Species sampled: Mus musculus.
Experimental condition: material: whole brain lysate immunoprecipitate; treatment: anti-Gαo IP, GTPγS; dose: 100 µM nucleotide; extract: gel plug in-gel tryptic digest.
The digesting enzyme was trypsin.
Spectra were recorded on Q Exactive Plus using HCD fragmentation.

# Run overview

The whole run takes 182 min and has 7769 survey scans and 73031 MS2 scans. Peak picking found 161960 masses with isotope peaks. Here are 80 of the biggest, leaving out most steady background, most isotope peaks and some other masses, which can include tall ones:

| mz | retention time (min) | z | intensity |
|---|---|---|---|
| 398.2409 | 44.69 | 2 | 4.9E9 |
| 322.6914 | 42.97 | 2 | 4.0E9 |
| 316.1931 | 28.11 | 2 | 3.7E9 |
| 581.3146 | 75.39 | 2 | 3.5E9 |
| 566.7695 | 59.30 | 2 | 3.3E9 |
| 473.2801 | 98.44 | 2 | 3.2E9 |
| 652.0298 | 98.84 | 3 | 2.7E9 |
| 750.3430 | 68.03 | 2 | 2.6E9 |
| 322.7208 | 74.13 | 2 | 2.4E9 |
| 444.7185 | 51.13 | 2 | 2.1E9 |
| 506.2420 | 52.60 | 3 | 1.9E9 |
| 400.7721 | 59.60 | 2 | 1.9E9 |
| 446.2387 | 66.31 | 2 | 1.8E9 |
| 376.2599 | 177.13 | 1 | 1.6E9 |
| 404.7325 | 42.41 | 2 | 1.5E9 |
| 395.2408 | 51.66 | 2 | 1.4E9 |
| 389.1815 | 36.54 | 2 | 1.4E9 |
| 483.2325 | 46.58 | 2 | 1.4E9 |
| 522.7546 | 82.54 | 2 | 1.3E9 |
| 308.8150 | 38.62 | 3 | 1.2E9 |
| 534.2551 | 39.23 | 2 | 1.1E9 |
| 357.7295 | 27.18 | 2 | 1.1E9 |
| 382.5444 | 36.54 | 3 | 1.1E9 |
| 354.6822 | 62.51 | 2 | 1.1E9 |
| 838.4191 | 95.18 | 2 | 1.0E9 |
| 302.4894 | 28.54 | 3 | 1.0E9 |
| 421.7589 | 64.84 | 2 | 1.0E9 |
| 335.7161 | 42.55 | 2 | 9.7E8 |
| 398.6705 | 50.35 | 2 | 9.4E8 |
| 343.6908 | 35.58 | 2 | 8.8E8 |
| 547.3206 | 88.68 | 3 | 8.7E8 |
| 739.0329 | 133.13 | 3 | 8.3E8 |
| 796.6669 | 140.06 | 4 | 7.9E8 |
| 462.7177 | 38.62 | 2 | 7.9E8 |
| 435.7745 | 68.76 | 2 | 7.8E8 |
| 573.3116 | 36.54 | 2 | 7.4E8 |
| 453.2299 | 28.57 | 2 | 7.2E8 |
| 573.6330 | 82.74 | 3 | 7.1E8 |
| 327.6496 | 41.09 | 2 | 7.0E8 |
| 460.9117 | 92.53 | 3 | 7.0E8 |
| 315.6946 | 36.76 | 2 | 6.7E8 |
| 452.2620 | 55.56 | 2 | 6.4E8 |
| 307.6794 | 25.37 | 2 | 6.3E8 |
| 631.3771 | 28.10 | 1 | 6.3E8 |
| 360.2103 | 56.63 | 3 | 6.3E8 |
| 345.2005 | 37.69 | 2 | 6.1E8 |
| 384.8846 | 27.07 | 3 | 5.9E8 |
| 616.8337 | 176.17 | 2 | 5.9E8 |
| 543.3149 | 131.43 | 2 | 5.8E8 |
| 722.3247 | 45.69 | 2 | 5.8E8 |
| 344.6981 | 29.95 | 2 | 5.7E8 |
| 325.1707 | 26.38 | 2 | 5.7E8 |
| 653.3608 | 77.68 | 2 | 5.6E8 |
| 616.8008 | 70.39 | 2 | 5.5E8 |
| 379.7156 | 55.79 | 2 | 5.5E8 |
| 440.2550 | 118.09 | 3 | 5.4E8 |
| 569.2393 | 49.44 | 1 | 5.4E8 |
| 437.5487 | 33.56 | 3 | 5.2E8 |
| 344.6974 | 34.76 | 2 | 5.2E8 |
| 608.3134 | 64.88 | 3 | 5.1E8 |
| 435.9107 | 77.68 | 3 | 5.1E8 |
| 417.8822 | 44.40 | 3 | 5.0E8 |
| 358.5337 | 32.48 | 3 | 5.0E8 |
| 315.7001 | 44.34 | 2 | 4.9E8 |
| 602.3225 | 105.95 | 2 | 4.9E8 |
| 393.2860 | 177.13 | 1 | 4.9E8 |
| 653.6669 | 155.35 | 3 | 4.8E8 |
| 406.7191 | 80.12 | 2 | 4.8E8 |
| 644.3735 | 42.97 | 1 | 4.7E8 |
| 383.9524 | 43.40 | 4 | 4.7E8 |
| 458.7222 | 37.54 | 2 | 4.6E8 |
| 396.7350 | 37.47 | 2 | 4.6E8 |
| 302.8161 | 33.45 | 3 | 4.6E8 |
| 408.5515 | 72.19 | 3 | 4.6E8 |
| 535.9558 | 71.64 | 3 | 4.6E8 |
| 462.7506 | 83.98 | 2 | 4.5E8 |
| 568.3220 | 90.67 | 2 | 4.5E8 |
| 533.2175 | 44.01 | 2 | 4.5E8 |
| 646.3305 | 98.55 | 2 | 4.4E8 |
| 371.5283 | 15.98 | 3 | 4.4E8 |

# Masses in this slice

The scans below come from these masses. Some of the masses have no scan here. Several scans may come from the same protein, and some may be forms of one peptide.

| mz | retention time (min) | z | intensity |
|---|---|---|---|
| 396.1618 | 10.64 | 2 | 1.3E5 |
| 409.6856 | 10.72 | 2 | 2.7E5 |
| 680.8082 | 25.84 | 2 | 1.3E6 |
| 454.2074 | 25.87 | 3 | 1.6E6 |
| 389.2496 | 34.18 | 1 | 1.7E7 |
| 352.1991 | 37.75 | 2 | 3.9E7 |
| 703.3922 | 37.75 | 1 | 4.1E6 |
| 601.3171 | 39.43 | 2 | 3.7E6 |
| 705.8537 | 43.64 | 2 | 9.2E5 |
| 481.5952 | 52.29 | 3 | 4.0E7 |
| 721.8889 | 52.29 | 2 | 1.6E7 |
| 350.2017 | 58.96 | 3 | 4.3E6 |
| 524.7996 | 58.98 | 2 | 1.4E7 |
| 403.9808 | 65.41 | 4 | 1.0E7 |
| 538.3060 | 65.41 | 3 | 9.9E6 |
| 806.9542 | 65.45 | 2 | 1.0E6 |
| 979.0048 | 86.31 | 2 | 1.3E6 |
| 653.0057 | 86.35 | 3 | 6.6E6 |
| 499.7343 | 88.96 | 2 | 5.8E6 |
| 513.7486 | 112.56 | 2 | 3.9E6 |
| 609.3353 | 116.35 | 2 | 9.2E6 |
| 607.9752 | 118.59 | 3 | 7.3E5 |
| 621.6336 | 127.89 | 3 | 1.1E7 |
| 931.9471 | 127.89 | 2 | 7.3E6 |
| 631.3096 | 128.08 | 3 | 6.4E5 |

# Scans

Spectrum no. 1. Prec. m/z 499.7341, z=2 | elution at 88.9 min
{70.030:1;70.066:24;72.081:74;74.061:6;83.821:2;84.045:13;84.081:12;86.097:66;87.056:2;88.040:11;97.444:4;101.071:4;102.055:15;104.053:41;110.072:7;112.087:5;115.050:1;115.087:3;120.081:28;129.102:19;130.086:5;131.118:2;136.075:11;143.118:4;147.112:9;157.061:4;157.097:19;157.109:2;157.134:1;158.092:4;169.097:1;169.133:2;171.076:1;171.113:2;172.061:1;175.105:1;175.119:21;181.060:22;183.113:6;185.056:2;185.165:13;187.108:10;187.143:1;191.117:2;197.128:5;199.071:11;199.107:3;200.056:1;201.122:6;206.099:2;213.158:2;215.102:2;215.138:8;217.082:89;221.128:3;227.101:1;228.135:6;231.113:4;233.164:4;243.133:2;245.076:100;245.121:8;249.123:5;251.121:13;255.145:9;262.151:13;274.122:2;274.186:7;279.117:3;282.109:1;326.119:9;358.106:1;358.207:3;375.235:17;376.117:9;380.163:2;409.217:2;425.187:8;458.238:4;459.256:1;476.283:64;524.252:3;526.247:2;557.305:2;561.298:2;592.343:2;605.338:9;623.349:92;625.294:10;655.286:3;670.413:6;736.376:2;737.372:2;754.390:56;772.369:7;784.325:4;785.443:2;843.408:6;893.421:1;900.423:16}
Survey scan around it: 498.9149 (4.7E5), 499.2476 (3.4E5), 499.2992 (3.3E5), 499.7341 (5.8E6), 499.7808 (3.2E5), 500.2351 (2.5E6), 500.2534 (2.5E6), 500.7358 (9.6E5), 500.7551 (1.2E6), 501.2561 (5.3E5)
What each peak is: 175.119 y1 +R | 262.151 y2 +S | 375.235 y3 +L | 476.283 y4 +T | 623.349 y5 +F | 754.390 y6 +M | 245.076 b2 +DE | 376.117 b3 +M | 157.109 y1-H2O | 158.092 y1-NH3 | 245.121 y2-NH3 | 358.207 y3-NH3 | 459.256 y4-NH3 | 605.338 y5-H2O | 736.376 y6-H2O | 358.106 b3-H2O | 88.040 a1 | 217.082 a2 | 183.113 int LS-H2O | 187.143 int TL-CO | 197.128 int TL-H2O | 201.122 int LS | 215.138 int TL | 221.128 int FT-CO | 231.113 int FT-H2O | 249.123 int FT | 251.121 int MF-CO | 279.117 int MF | 380.163 int MFT | 74.061 Imm-T | 84.045 Imm-E-H2O | 86.097 Imm-L/I | 102.055 Imm-E | 104.053 Imm-M | 112.087 Imm-R-NH3 | 120.081 Imm-F
Peptide: DEMFTLSR
Match confidence: 99%
From: Myosin-14 (Myh14, Q6URW6)

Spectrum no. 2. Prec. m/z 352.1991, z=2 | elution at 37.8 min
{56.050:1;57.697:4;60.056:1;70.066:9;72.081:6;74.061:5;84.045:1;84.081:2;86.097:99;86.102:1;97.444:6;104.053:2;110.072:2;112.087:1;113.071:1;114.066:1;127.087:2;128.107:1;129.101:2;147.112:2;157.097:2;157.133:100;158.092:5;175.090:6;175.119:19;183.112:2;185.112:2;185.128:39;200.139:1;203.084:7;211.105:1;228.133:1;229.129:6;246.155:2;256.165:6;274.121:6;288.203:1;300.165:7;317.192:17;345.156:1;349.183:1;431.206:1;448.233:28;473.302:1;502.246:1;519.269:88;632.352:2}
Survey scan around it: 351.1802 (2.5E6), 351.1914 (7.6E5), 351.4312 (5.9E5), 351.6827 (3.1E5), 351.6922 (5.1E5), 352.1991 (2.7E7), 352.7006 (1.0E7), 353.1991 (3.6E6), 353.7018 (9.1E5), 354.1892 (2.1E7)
What each peak is: 175.119 y1 +R | 246.155 y2 +A | 317.192 y3 +A | 448.233 y4 +M | 519.269 y5 +A | 632.352 y6 +L | 185.128 b2 +AL | 256.165 b3 +A | 158.092 y1-NH3 | 229.129 y2-NH3 | 300.165 y3-NH3 | 431.206 y4-NH3 | 502.246 y5-NH3 | 157.133 a2 | 175.090 int AM-CO | 203.084 int AM | 274.121 int AMA | 345.156 int AMAA | 86.097 Imm-L/I | 104.053 Imm-M | 112.087 Imm-R-NH3
Peptide: ALAMAAR
Match confidence: 99%
From: Myosin-14 (Myh14, Q6URW6)

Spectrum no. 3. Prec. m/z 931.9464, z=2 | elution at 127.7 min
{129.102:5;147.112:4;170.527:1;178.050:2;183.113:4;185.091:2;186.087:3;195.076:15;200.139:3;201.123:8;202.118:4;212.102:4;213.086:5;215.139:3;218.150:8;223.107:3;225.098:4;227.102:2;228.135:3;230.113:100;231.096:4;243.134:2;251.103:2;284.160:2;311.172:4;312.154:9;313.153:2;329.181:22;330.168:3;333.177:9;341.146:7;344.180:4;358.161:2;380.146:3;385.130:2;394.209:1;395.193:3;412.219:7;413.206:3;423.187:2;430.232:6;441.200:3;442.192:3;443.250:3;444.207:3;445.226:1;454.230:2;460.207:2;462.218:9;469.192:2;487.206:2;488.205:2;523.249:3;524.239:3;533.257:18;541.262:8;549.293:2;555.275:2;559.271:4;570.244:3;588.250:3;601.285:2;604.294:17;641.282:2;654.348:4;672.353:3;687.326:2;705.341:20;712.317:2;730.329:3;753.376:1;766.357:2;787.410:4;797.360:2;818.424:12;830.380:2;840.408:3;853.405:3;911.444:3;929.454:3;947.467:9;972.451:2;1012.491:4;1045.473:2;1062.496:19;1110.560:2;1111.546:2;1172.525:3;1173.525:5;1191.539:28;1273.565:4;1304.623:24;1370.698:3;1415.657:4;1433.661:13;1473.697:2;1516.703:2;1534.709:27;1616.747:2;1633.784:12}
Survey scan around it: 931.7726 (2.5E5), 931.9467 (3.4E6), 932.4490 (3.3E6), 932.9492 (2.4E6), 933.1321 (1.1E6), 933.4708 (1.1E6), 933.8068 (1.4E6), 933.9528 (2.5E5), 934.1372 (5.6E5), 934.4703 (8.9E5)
What each peak is: 147.112 y1 +K | 218.150 y2 +A | 333.177 y3 +D | 462.218 y4 +E | 533.257 y5 +A | 604.294 y6 +A | 705.341 y7 +T | 818.424 y8 +L | 947.467 y9 +E | 1062.496 y10 +D | 1191.539 y11 +E | 1304.623 y12 +L | 1433.661 y13 +E | 1534.709 y14 +T | 1633.784 y15 +V | 230.113 b2 +TQ | 329.181 b3 +V | 430.232 b4 +T | 559.271 b5 +E | 672.353 b6 +L | 1045.473 b9 +EDE | 129.102 y1-H2O | 200.139 y2-H2O | 201.123 y2-NH3 | 444.207 y4-H2O | 687.326 y7-H2O | 929.454 y9-H2O | 1173.525 y11-H2O | 1415.657 y13-H2O | 1516.703 y14-H2O | 1616.747 y15-NH3 | 212.102 b2-H2O | 213.086 b2-NH3 | 311.172 b3-H2O | 312.154 b3-NH3 | 412.219 b4-H2O | 413.206 b4-NH3 | 541.262 b5-H2O | 654.348 b6-H2O | 202.118 a2 | 215.139 int LT | 228.135 int QV | 231.096 int TE | 243.134 int EL | 330.168 int VTE | 344.180 int TEL | 358.161 int LED | 443.250 int VTEL | 487.206 int ELED
Peptide: TQVTELEDELTAAEDAK
Match confidence: 99%
From: Myosin-14 (Myh14, Q6URW6)

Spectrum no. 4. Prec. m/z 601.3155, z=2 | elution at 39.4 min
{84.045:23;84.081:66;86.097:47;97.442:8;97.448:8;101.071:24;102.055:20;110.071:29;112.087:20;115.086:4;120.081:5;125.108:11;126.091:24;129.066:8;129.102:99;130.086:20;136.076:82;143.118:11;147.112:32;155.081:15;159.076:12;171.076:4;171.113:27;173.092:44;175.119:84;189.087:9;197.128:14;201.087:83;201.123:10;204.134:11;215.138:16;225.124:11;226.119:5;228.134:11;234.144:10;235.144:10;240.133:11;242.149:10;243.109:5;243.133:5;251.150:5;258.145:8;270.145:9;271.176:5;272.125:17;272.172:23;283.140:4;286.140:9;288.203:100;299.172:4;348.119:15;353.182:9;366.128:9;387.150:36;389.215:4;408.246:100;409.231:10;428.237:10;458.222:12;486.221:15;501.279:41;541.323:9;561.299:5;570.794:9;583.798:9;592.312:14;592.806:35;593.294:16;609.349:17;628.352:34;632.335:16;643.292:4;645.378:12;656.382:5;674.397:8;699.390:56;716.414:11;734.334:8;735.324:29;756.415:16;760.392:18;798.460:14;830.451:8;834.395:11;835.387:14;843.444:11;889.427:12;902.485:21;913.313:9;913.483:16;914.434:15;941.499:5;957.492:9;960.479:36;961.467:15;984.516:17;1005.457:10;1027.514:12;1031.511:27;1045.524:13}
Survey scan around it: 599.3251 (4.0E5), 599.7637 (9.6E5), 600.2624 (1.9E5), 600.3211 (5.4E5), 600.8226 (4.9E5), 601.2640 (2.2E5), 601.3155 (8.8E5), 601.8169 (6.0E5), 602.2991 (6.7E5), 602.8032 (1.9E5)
What each peak is: 175.119 y1 +R | 288.203 y2 +L | 561.299 y5 +ASD | 632.335 y6 +A | 760.392 y7 +Q | 889.427 y8 +E | 960.479 y9 +A | 1031.511 y10 +A | 171.113 b1 +[Acetyl]-K | 242.149 b2 +A | 1027.514 b10 | 271.176 y2-NH3 | 225.124 b2-NH3 | 143.118 a1 | 592.312 precursor-H2O^2+ | 592.806 precursor-NH3^2+ | 272.125 int AAE | 84.045 Imm-E-H2O | 84.081 Imm-K-NH3 | 86.097 Imm-L/I | 101.071 Imm-Q | 102.055 Imm-E | 112.087 Imm-R-NH3
Peptide: [Acetyl]-KAAEQAASDLR
Match confidence: 80%
Alternative assignments: another sequence or form (20%)
From: Myosin-14 (Myh14, Q6URW6), if the peptide is right

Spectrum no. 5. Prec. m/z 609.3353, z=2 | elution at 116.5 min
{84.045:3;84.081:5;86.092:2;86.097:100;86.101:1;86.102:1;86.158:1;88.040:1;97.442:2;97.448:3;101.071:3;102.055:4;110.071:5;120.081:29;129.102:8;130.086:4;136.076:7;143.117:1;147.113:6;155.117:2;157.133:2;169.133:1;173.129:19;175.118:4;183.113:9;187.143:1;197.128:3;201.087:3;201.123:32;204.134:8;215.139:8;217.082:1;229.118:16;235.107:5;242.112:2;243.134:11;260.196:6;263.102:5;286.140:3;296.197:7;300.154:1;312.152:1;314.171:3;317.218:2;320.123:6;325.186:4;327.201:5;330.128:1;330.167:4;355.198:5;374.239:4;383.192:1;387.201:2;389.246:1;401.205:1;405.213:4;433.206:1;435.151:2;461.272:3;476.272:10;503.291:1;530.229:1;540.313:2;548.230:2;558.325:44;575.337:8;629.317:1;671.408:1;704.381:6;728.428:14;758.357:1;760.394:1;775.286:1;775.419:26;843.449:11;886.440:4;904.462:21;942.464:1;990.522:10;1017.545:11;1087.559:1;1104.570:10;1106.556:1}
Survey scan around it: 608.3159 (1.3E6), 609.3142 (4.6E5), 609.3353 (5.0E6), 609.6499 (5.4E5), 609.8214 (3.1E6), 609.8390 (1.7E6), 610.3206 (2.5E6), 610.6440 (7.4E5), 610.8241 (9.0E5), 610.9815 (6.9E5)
What each peak is: 147.113 y1 +K | 260.196 y2 +L | 476.272 y4 +SE | 575.337 y5 +V | 704.381 y6 +E | 775.419 y7 +A | 904.462 y8 +E | 1017.545 y9 +L | 1104.570 y10 +S | 201.123 b2 +LS | 129.102 y1-H2O | 130.086 y1-NH3 | 1087.559 y10-NH3 | 183.113 b2-H2O | 296.197 b3-H2O | 173.129 a2 | 201.087 int EA | 215.139 int LE-CO | 217.082 int SE | 243.134 int LE | 300.154 int AEV | 314.171 int LEA | 330.128 int EAE | 330.167 int SLE | 401.205 int SLEA | 84.045 Imm-E-H2O | 84.081 Imm-K-NH3 | 86.097 Imm-L/I | 102.055 Imm-E
Peptide: LSLEAEVSELK
Match confidence: 99%
From: Myosin-14 (Myh14, Q6URW6)
Probably mixed in: LDFDGLPSGIGK, 2+, precursor 609.82. Ions: 204.134 y2 | 229.118 b2 | 317.218 y3 | 374.239 y4 | 461.272 y5 | 548.230 b5 | 558.325 y6 | 671.408 y7 | 728.428 y8 | 990.522 y10

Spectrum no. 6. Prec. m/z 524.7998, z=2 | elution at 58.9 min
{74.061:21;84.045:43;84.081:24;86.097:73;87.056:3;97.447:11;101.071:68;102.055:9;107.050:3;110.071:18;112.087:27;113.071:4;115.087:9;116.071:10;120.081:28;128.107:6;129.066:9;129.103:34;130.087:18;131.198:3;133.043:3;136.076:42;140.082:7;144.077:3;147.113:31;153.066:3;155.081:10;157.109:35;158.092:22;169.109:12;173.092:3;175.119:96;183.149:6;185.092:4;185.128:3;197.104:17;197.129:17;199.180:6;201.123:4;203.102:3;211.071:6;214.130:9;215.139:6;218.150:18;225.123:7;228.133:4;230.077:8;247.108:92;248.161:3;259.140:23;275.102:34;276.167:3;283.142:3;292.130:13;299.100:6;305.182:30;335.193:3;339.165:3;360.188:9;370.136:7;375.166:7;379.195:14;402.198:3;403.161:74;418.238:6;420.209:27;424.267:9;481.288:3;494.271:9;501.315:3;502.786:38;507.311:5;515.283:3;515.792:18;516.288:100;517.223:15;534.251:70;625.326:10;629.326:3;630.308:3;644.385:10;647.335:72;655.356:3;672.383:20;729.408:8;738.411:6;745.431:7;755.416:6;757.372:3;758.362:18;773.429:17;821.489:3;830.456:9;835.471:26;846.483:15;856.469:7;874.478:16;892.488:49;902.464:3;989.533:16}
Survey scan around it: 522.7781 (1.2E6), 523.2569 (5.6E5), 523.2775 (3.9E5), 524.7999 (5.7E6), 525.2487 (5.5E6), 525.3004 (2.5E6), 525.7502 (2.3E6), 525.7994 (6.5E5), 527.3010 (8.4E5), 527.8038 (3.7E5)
What each peak is: 175.119 y1 +R | 276.167 y2 +T | 625.326 y5 +TFT | 738.411 y6 +L | 835.471 y7 +P | 418.238 y7^2+ | 892.488 y8 +G | 214.130 b2 +RG | 424.267 b4 +PL | 672.383 b6 +TF | 773.429 b7 +T | 874.478 b8 +T | 157.109 y1-H2O | 158.092 y1-NH3 | 259.140 y2-NH3 | 360.188 y3-NH3 | 197.104 b2-NH3 | 655.356 b6-NH3 | 755.416 b7-H2O | 856.469 b8-H2O | 644.385 a6 | 745.431 a7 | 846.483 a8 | 515.792 precursor-H2O^2+ | 516.288 precursor-NH3^2+ | 74.061 Imm-T | 86.097 Imm-L/I | 112.087 Imm-R-NH3 | 120.081 Imm-F
Peptide: RGPLTFTTR
Match confidence: 99%
From: Myosin-14 (Myh14, Q6URW6)

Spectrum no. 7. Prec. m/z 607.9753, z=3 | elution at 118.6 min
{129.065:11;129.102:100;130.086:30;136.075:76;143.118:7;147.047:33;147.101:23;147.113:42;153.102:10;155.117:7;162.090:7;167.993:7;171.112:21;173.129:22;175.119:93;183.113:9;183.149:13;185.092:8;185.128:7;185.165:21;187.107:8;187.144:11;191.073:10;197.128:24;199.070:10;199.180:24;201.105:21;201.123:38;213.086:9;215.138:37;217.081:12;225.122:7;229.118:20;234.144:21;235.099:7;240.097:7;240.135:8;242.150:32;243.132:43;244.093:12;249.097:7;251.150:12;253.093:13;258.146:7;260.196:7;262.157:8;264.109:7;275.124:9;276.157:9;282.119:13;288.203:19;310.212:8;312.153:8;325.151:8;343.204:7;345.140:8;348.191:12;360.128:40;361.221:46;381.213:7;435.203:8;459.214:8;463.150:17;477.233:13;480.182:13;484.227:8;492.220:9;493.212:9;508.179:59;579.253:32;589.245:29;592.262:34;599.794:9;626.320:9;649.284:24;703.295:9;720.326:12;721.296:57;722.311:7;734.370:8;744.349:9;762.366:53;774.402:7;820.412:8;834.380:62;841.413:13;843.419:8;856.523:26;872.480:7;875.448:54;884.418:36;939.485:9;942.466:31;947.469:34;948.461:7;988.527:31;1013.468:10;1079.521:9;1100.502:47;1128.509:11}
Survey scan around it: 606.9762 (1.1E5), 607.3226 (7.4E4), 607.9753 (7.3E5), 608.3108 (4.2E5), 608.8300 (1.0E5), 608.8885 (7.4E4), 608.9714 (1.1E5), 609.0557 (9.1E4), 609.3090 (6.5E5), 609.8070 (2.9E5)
What each peak is: 147.113 y1 +K | 234.144 y2 +S | 348.191 y3 +N | 477.233 y4 +Q[Deamidated] | 592.262 y5 +D | 721.296 y6 +E | 834.380 y7 +L | 947.469 y8 +L | 649.284 b5 | 325.151 b5^2+ | 762.366 b6 +L | 875.448 b7 +L | 988.527 b8 +L | 129.102 y1-H2O | 130.086 y1-NH3 | 459.214 y4-H2O | 703.295 y6-H2O | 744.349 b6-H2O | 734.370 a6
Peptide: KFEEDLLLLEDQ[Deamidated]NSK
Match confidence: 70%
Alternative assignments: KFEEDLLLLEDQN[Deamidated]SK (30%)
Same sequence; the site is what is uncertain.
From: Myosin-14 (Myh14, Q6URW6)

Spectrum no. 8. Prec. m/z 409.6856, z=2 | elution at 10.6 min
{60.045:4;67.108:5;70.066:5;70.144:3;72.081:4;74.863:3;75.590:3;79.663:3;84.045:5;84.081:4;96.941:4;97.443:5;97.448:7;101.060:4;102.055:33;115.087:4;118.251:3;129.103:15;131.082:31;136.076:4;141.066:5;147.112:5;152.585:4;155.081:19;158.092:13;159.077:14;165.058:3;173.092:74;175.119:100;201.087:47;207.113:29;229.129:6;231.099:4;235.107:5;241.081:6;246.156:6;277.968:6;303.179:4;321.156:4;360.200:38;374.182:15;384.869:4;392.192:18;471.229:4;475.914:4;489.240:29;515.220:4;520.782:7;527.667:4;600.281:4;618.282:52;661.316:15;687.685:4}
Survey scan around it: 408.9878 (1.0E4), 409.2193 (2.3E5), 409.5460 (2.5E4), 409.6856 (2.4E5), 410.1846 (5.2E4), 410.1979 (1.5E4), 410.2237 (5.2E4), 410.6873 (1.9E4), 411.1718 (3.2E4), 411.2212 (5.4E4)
What each peak is: 175.119 y1 +R | 246.156 y2 +A | 303.179 y3 +G | 360.200 y4 +G | 489.240 y5 +E | 618.282 y6 +E | 201.087 b2 +AE | 158.092 y1-NH3 | 229.129 y2-NH3 | 471.229 y5-H2O | 173.092 a2 | 84.045 Imm-E-H2O | 102.055 Imm-E
Peptide: AEEEGGAR
Match confidence: 99%
From: Myosin-14 (Myh14, Q6URW6)

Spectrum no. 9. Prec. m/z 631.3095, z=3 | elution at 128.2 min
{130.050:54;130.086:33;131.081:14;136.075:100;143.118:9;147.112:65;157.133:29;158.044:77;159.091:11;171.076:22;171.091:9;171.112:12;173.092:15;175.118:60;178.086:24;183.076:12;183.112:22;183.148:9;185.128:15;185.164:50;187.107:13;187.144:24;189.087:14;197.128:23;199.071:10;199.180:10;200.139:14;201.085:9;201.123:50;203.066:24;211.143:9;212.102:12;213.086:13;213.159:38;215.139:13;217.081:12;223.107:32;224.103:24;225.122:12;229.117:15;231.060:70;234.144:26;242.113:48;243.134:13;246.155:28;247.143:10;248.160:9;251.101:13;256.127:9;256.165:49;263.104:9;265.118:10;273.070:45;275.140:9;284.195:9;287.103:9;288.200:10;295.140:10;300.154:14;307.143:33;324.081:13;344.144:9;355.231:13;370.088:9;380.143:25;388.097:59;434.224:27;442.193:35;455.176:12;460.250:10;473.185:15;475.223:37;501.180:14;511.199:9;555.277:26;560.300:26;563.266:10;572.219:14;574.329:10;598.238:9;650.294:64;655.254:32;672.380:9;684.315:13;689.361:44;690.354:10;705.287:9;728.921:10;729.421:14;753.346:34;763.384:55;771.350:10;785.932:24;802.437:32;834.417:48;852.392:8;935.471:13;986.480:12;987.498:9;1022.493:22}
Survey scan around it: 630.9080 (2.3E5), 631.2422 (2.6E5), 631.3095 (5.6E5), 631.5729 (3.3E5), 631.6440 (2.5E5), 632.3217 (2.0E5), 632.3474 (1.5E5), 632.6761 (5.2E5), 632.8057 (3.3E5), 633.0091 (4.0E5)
What each peak is: 147.112 y1 +K | 234.144 y2 +S | 434.224 y4 +AE | 563.266 y5 +E | 650.294 y6 +S | 763.384 y7 +L | 834.417 y8 +A | 935.471 y9 +T | 1022.493 y10 +S | 242.113 b2 +[Acetyl]-AQ | 442.193 b4 +AE | 555.277 b5 +L | 684.315 b6 +E | 771.350 b7 +S | 130.086 y1-NH3 | 173.092 y3-H2O^2+ | 224.103 b2-H2O | 295.140 b3-H2O | 753.346 b7-H2O
Peptide: [Acetyl]-AQAELESVSTALSEAESK
Match confidence: 75%
Alternative assignments: another sequence or form (25%)
From: Myosin-14 (Myh14, Q6URW6), if the peptide is right

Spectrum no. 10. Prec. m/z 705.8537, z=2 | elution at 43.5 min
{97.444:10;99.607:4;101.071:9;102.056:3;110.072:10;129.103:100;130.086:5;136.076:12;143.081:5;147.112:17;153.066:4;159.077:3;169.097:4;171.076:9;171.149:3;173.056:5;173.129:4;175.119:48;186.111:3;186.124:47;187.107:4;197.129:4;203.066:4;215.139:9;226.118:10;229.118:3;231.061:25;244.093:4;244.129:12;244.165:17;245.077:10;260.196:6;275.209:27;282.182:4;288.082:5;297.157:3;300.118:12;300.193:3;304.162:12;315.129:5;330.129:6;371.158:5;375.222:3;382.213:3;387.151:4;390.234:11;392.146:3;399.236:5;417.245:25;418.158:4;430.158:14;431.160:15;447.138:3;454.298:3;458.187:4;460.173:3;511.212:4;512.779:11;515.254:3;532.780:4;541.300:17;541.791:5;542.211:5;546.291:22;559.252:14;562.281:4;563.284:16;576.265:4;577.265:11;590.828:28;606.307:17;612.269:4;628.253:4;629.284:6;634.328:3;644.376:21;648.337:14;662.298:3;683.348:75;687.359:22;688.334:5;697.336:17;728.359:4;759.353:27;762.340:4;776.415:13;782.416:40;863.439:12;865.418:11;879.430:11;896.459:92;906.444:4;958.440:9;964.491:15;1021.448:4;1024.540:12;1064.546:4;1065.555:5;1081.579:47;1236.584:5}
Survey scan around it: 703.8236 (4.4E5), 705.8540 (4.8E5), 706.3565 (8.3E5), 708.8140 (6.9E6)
What each peak is: 175.119 y1 +R | 304.162 y2 +E | 417.245 y3 +L | 546.291 y4 +E | 683.348 y5 +H | 782.416 y6 +V | 896.459 y7 +N | 1024.540 y8 +K | 512.779 y8^2+ | 1081.579 y9 +G | 541.300 y9^2+ | 590.828 y10^2+ +V | 648.337 y11^2+ +D | 231.061 b2 +DD | 330.129 b3 +V | 387.151 b4 +G | 515.254 b5 +K | 629.284 b6 +N | 728.359 b7 +V | 865.418 b8 +H | 1236.584 b11 +ELE | 399.236 y3-H2O | 879.430 y7-NH3 | 1064.546 y9-NH3 | 532.780 y9-NH3^2+ | 612.269 b6-NH3 | 203.066 a2 | 697.336 precursor-NH3^2+ | 186.124 int GK | 102.056 Imm-E | 110.072 Imm-H | 1065.555 y9-NH3 13C
Peptide: DDVGKNVHELER
Match confidence: 99%
From: Myosin-14 (Myh14, Q6URW6)

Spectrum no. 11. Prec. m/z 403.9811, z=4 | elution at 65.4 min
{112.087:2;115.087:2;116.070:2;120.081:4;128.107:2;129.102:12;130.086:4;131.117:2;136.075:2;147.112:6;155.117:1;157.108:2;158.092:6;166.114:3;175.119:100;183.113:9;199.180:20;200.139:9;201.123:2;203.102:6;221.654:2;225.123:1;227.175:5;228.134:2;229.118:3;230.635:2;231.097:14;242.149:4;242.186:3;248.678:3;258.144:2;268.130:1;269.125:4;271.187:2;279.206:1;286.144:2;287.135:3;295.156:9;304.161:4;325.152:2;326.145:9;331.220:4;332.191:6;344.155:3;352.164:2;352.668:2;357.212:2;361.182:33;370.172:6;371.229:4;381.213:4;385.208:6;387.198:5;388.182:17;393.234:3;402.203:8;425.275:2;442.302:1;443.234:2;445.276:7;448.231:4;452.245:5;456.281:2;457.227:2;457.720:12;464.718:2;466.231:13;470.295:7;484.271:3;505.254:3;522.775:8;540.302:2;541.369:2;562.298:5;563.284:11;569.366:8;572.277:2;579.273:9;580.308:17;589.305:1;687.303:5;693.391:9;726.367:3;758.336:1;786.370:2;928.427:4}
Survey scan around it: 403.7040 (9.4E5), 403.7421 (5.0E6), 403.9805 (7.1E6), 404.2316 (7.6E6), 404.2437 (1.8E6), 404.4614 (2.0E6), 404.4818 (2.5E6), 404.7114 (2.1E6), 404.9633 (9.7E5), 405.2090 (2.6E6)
What each peak is: 175.119 y1 +R | 331.220 y2 +R | 166.114 y2^2+ | 230.635 y3^2+ +E | 589.305 y4 +E | 295.156 y4^2+ | 352.668 y5^2+ +D | 402.203 y6^2+ +V | 466.231 y7^2+ +Q | 522.775 y8^2+ +L | 242.186 b2 +LK | 371.229 b3 +E | 470.295 b4 +V | 569.366 b5 +V | 157.108 y1-H2O | 158.092 y1-NH3 | 443.234 y3-NH3 | 572.277 y4-NH3 | 687.303 y5-NH3 | 344.155 y5-NH3^2+ | 786.370 y6-NH3 | 457.227 y7-H2O^2+ | 457.720 y7-NH3^2+ | 442.302 a4 | 541.369 a5 | 357.212 int KEV | 456.281 int KEVV | 112.087 Imm-R-NH3
Peptide: LKEVVLQVDEERR
Match confidence: 99%
From: Myosin-14 (Myh14, Q6URW6)

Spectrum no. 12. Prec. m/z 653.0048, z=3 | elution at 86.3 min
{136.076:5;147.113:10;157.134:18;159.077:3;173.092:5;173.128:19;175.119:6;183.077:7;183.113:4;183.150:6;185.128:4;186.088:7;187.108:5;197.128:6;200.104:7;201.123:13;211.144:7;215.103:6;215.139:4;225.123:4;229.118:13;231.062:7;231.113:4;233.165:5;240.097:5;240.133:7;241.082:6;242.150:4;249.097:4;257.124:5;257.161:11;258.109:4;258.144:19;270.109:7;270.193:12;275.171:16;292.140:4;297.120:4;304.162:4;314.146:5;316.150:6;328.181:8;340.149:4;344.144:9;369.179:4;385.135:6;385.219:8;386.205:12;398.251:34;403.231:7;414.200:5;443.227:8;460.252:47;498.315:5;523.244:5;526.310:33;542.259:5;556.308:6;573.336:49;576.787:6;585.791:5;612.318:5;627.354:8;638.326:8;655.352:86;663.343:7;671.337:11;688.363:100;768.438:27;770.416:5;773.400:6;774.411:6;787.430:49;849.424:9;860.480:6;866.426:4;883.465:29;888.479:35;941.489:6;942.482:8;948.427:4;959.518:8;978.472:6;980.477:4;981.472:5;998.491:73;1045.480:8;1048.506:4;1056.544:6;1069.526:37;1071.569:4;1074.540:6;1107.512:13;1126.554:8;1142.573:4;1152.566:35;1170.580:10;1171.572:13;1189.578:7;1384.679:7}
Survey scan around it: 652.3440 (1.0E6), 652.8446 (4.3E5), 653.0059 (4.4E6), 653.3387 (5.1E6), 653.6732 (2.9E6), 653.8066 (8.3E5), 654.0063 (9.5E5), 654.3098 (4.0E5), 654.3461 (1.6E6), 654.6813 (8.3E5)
What each peak is: 147.113 y1 +K | 275.171 y2 +Q | 403.231 y3 +Q | 460.252 y4 +G | 573.336 y5 +L | 688.363 y6 +D | 787.430 y7 +V | 888.479 y8 +T | 959.518 y9 +A | 1074.540 y10 +D | 1189.578 y11 +D | 270.193 b2 +RL | 398.251 b3 +Q | 526.310 b4 +Q | 655.352 b5 +E | 328.181 b5^2+ | 768.438 b6 +L | 883.465 b7 +D | 998.491 b8 +D | 1069.526 b9 +A | 1170.580 b10 +T | 585.791 b10^2+ | 1384.679 b12 +VD | 257.161 y2-H2O | 258.144 y2-NH3 | 385.219 y3-H2O | 386.205 y3-NH3 | 443.227 y4-NH3 | 556.308 y5-NH3 | 671.337 y6-NH3 | 942.482 y9-NH3 | 1171.572 y11-H2O | 638.326 b5-NH3 | 980.477 b8-H2O | 981.472 b8-NH3 | 1152.566 b10-H2O | 576.787 b10-H2O^2+ | 498.315 a4 | 627.354 a5 | 173.092 int AT | 173.128 int TV-CO | 183.113 int TV-H2O | 186.088 int GQ | 187.108 int VD-CO | 201.123 int TV | 215.103 int VD | 229.118 int LD | 231.062 int DD | 240.097 int QE-H2O | 242.150 int LQ | 257.124 int QQ | 258.109 int QE | 314.146 int GQQ | 316.150 int TVD | 344.144 int LDD | 414.200 int DLGQ
Peptide: RLQQELDDATVDLGQQK
Match confidence: 99%
From: Myosin-14 (Myh14, Q6URW6)

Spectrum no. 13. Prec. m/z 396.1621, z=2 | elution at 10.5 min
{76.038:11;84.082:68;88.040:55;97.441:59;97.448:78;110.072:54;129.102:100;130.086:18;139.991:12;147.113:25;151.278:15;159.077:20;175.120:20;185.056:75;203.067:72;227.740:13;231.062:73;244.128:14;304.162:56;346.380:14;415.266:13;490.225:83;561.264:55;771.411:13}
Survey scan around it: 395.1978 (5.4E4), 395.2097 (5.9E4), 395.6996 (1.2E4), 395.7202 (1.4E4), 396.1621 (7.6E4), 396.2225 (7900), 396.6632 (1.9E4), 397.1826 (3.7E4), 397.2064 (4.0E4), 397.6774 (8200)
What each peak is: 175.120 y1 +R | 304.162 y2 +E | 490.225 y4 +GE | 561.264 y5 +A | 231.062 b2 +DD | 88.040 a1 | 203.067 a2
Peptide: DDAGEER
Match confidence: 95%
From: Myosin-14 (Myh14, Q6URW6)

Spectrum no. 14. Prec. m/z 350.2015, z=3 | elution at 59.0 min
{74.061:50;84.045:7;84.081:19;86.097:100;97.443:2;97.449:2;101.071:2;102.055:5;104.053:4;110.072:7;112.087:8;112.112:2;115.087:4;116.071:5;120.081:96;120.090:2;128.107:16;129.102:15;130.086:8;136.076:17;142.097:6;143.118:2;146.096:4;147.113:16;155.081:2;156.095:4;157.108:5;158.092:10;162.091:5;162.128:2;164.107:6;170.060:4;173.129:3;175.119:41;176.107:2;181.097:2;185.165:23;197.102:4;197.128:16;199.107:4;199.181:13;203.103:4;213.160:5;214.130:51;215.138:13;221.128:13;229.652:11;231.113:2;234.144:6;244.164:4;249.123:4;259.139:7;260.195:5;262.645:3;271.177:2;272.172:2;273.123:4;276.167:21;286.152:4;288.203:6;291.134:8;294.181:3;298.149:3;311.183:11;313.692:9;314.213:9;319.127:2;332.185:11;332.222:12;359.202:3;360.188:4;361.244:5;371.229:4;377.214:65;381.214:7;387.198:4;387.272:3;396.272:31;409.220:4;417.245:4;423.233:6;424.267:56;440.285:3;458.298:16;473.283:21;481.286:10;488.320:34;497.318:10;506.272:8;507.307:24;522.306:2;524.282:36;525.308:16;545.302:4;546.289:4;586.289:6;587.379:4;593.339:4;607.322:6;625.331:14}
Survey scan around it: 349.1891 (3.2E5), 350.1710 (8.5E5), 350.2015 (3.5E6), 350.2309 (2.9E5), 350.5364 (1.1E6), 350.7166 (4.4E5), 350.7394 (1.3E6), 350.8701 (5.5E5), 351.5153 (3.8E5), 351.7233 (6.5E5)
The same neutral mass as scan 6, at another charge and at about the same time. The peaks in common include scan 6's b2, b4, y1, y2 and y5.
What each peak is: 175.119 y1 +R | 276.167 y2 +T | 377.214 y3 +T | 524.282 y4 +F | 262.645 y4^2+ | 625.331 y5 +T | 214.130 b2 +RG | 311.183 b3 +P | 156.095 b3^2+ | 424.267 b4 +L | 157.108 y1-H2O | 158.092 y1-NH3 | 259.139 y2-NH3 | 359.202 y3-H2O | 360.188 y3-NH3 | 506.272 y4-H2O | 607.322 y5-H2O | 197.102 b2-NH3 | 507.307 b5-H2O | 396.272 a4 | 155.081 int GP | 197.128 int LT-H2O | 203.103 int TT | 215.138 int LT | 221.128 int TF-CO | 231.113 int TF-H2O | 249.123 int TF | 74.061 Imm-T | 86.097 Imm-L/I | 112.087 Imm-R-NH3 | 120.081 Imm-F
Peptide: RGPLTFTTR
Match confidence: 99%
From: Myosin-14 (Myh14, Q6URW6)

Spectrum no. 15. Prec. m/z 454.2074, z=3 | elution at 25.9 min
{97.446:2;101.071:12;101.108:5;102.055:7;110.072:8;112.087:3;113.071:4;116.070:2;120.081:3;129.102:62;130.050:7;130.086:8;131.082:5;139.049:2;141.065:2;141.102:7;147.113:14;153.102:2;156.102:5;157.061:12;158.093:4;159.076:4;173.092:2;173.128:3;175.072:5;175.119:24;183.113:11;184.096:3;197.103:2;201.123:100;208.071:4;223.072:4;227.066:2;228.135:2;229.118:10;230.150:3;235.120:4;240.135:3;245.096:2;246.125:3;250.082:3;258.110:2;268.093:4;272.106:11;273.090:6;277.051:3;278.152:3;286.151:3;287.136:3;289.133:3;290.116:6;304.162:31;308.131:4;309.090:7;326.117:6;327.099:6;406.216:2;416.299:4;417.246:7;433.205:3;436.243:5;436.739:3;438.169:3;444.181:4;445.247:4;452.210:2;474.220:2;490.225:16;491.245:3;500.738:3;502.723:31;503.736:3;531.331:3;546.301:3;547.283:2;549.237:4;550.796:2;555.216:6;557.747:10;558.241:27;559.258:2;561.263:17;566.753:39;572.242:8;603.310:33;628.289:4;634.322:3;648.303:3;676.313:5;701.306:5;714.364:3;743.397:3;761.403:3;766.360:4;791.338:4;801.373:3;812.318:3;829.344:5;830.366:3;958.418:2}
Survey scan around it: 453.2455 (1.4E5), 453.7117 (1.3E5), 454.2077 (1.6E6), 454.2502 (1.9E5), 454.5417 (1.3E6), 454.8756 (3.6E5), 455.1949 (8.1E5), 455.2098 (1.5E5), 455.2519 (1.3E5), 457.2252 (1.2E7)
Against scan 13, this peptide measures about 569.29 Da heavier. Shared peaks include that scan's y1, y2, y4 and y5.
What each peak is: 175.119 y1 +R | 304.162 y2 +E | 433.205 y3 +E | 490.225 y4 +G | 561.263 y5 +A | 502.723 y9^2+ | 566.753 y10^2+ +Q | 229.118 b2 +DL | 158.093 y1-NH3 | 286.151 y2-H2O | 287.136 y2-NH3 | 557.747 y10-H2O^2+ | 558.241 y10-NH3^2+ | 201.123 a2 | 258.110 int AGE | 444.181 int GRDD | 101.071 Imm-Q | 102.055 Imm-E | 112.087 Imm-R-NH3
Peptide: DLQGRDDAGEER
Match confidence: 99%
From: Myosin-14 (Myh14, Q6URW6)

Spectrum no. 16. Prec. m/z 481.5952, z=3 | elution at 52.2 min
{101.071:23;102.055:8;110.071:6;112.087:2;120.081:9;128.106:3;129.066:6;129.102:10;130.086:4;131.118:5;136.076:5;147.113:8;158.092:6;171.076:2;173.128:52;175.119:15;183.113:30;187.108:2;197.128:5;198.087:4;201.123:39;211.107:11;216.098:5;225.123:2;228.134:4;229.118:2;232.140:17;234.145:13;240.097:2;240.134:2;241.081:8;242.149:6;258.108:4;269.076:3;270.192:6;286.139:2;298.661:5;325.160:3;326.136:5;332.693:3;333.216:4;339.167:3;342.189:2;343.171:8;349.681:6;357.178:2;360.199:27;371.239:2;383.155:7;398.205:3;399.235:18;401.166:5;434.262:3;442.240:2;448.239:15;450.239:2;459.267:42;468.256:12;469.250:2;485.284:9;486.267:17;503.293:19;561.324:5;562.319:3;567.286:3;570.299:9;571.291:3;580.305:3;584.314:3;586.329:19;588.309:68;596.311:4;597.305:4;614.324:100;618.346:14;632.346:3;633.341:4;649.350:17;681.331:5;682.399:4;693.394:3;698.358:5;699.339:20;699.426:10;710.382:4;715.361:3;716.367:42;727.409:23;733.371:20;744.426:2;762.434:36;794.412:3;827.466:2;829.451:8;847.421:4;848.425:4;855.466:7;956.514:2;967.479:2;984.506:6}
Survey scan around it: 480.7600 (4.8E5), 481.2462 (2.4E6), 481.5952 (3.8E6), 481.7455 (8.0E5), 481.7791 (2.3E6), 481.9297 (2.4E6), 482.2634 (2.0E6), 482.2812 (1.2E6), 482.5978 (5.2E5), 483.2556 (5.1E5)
What each peak is: 175.119 y1 +R | 232.140 y2 +G | 360.199 y3 +Q | 459.267 y4 +V | 588.309 y5 +E | 716.367 y6 +Q | 829.451 y7 +L | 270.192 b2 +RL | 399.235 b3 +E | 486.267 b4 +S | 614.324 b5 +Q | 727.409 b6 +L | 855.466 b7 +Q | 984.506 b8 +E | 158.092 y1-NH3 | 342.189 y3-H2O | 343.171 y3-NH3 | 442.240 y4-NH3 | 570.299 y5-H2O | 698.358 y6-H2O | 699.339 y6-NH3 | 349.681 y6-H2O^2+ | 468.256 b4-H2O | 596.311 b5-H2O | 298.661 b5-H2O^2+ | 710.382 b6-NH3 | 967.479 b8-NH3 | 371.239 a3 | 586.329 a5 | 956.514 a8 | 198.087 int SQ-H2O | 201.123 int EV-CO | 211.107 int EV-H2O | 216.098 int SQ | 228.134 int VQ | 229.118 int EV | 240.097 int QE-H2O | 242.149 int QL | 258.108 int QE | 339.167 int QEV-H2O | 357.178 int QEV | 101.071 Imm-Q | 102.055 Imm-E | 112.087 Imm-R-NH3
Peptide: RLESQLQEVQGR
Match confidence: 99%
From: Myosin-14 (Myh14, Q6URW6)

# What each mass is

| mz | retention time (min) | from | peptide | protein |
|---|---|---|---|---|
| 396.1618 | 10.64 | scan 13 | DDAGEER | Myh14 |
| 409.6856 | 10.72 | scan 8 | AEEEGGAR | Myh14 |
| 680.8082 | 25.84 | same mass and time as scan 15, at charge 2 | DLQGRDDAGEER | Myh14 |
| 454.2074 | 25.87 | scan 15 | DLQGRDDAGEER | Myh14 |
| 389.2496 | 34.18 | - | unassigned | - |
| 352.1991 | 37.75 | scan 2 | ALAMAAR | Myh14 |
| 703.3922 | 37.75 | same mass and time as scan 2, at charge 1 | ALAMAAR | Myh14 |
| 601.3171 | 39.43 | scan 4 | [Acetyl]-KAAEQAASDLR (uncertain) | Myh14, if the peptide is right |
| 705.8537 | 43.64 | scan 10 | DDVGKNVHELER | Myh14 |
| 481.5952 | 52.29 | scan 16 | RLESQLQEVQGR | Myh14 |
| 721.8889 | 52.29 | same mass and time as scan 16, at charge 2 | RLESQLQEVQGR | Myh14 |
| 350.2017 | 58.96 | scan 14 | RGPLTFTTR | Myh14 |
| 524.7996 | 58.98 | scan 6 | RGPLTFTTR | Myh14 |
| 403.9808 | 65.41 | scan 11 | LKEVVLQVDEERR | Myh14 |
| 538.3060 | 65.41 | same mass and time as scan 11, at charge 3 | LKEVVLQVDEERR | Myh14 |
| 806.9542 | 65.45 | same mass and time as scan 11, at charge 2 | LKEVVLQVDEERR | Myh14 |
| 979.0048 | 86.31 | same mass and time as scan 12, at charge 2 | RLQQELDDATVDLGQQK | Myh14 |
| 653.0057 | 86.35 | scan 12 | RLQQELDDATVDLGQQK | Myh14 |
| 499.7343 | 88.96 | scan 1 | DEMFTLSR | Myh14 |
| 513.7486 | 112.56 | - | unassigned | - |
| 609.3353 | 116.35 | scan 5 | LSLEAEVSELK | Myh14 |
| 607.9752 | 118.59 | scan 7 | KFEEDLLLLEDQ[Deamidated]NSK (site uncertain) | Myh14 |
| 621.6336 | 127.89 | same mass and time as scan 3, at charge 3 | TQVTELEDELTAAEDAK | Myh14 |
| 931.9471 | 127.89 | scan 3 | TQVTELEDELTAAEDAK | Myh14 |
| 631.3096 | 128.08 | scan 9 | [Acetyl]-AQAELESVSTALSEAESK (uncertain) | Myh14, if the peptide is right |

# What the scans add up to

- Scans 1, 2, 3, 5, 6, 7, 8, 10, 11, 12, 13, 14, 15 and 16: 13 peptides of Myosin-14 (Myh14, Q6URW6). These scans cover residues 1003-1017, 1120-1127, 1248-1258, 1277-1288, 1445-1461, 1542-1553, 1567-1583, 1600-1611, 1634-1640, 1690-1697, 1872-1884 and 1951-1959 of its 2000 residues. Scans 4 and 9 may belong here too.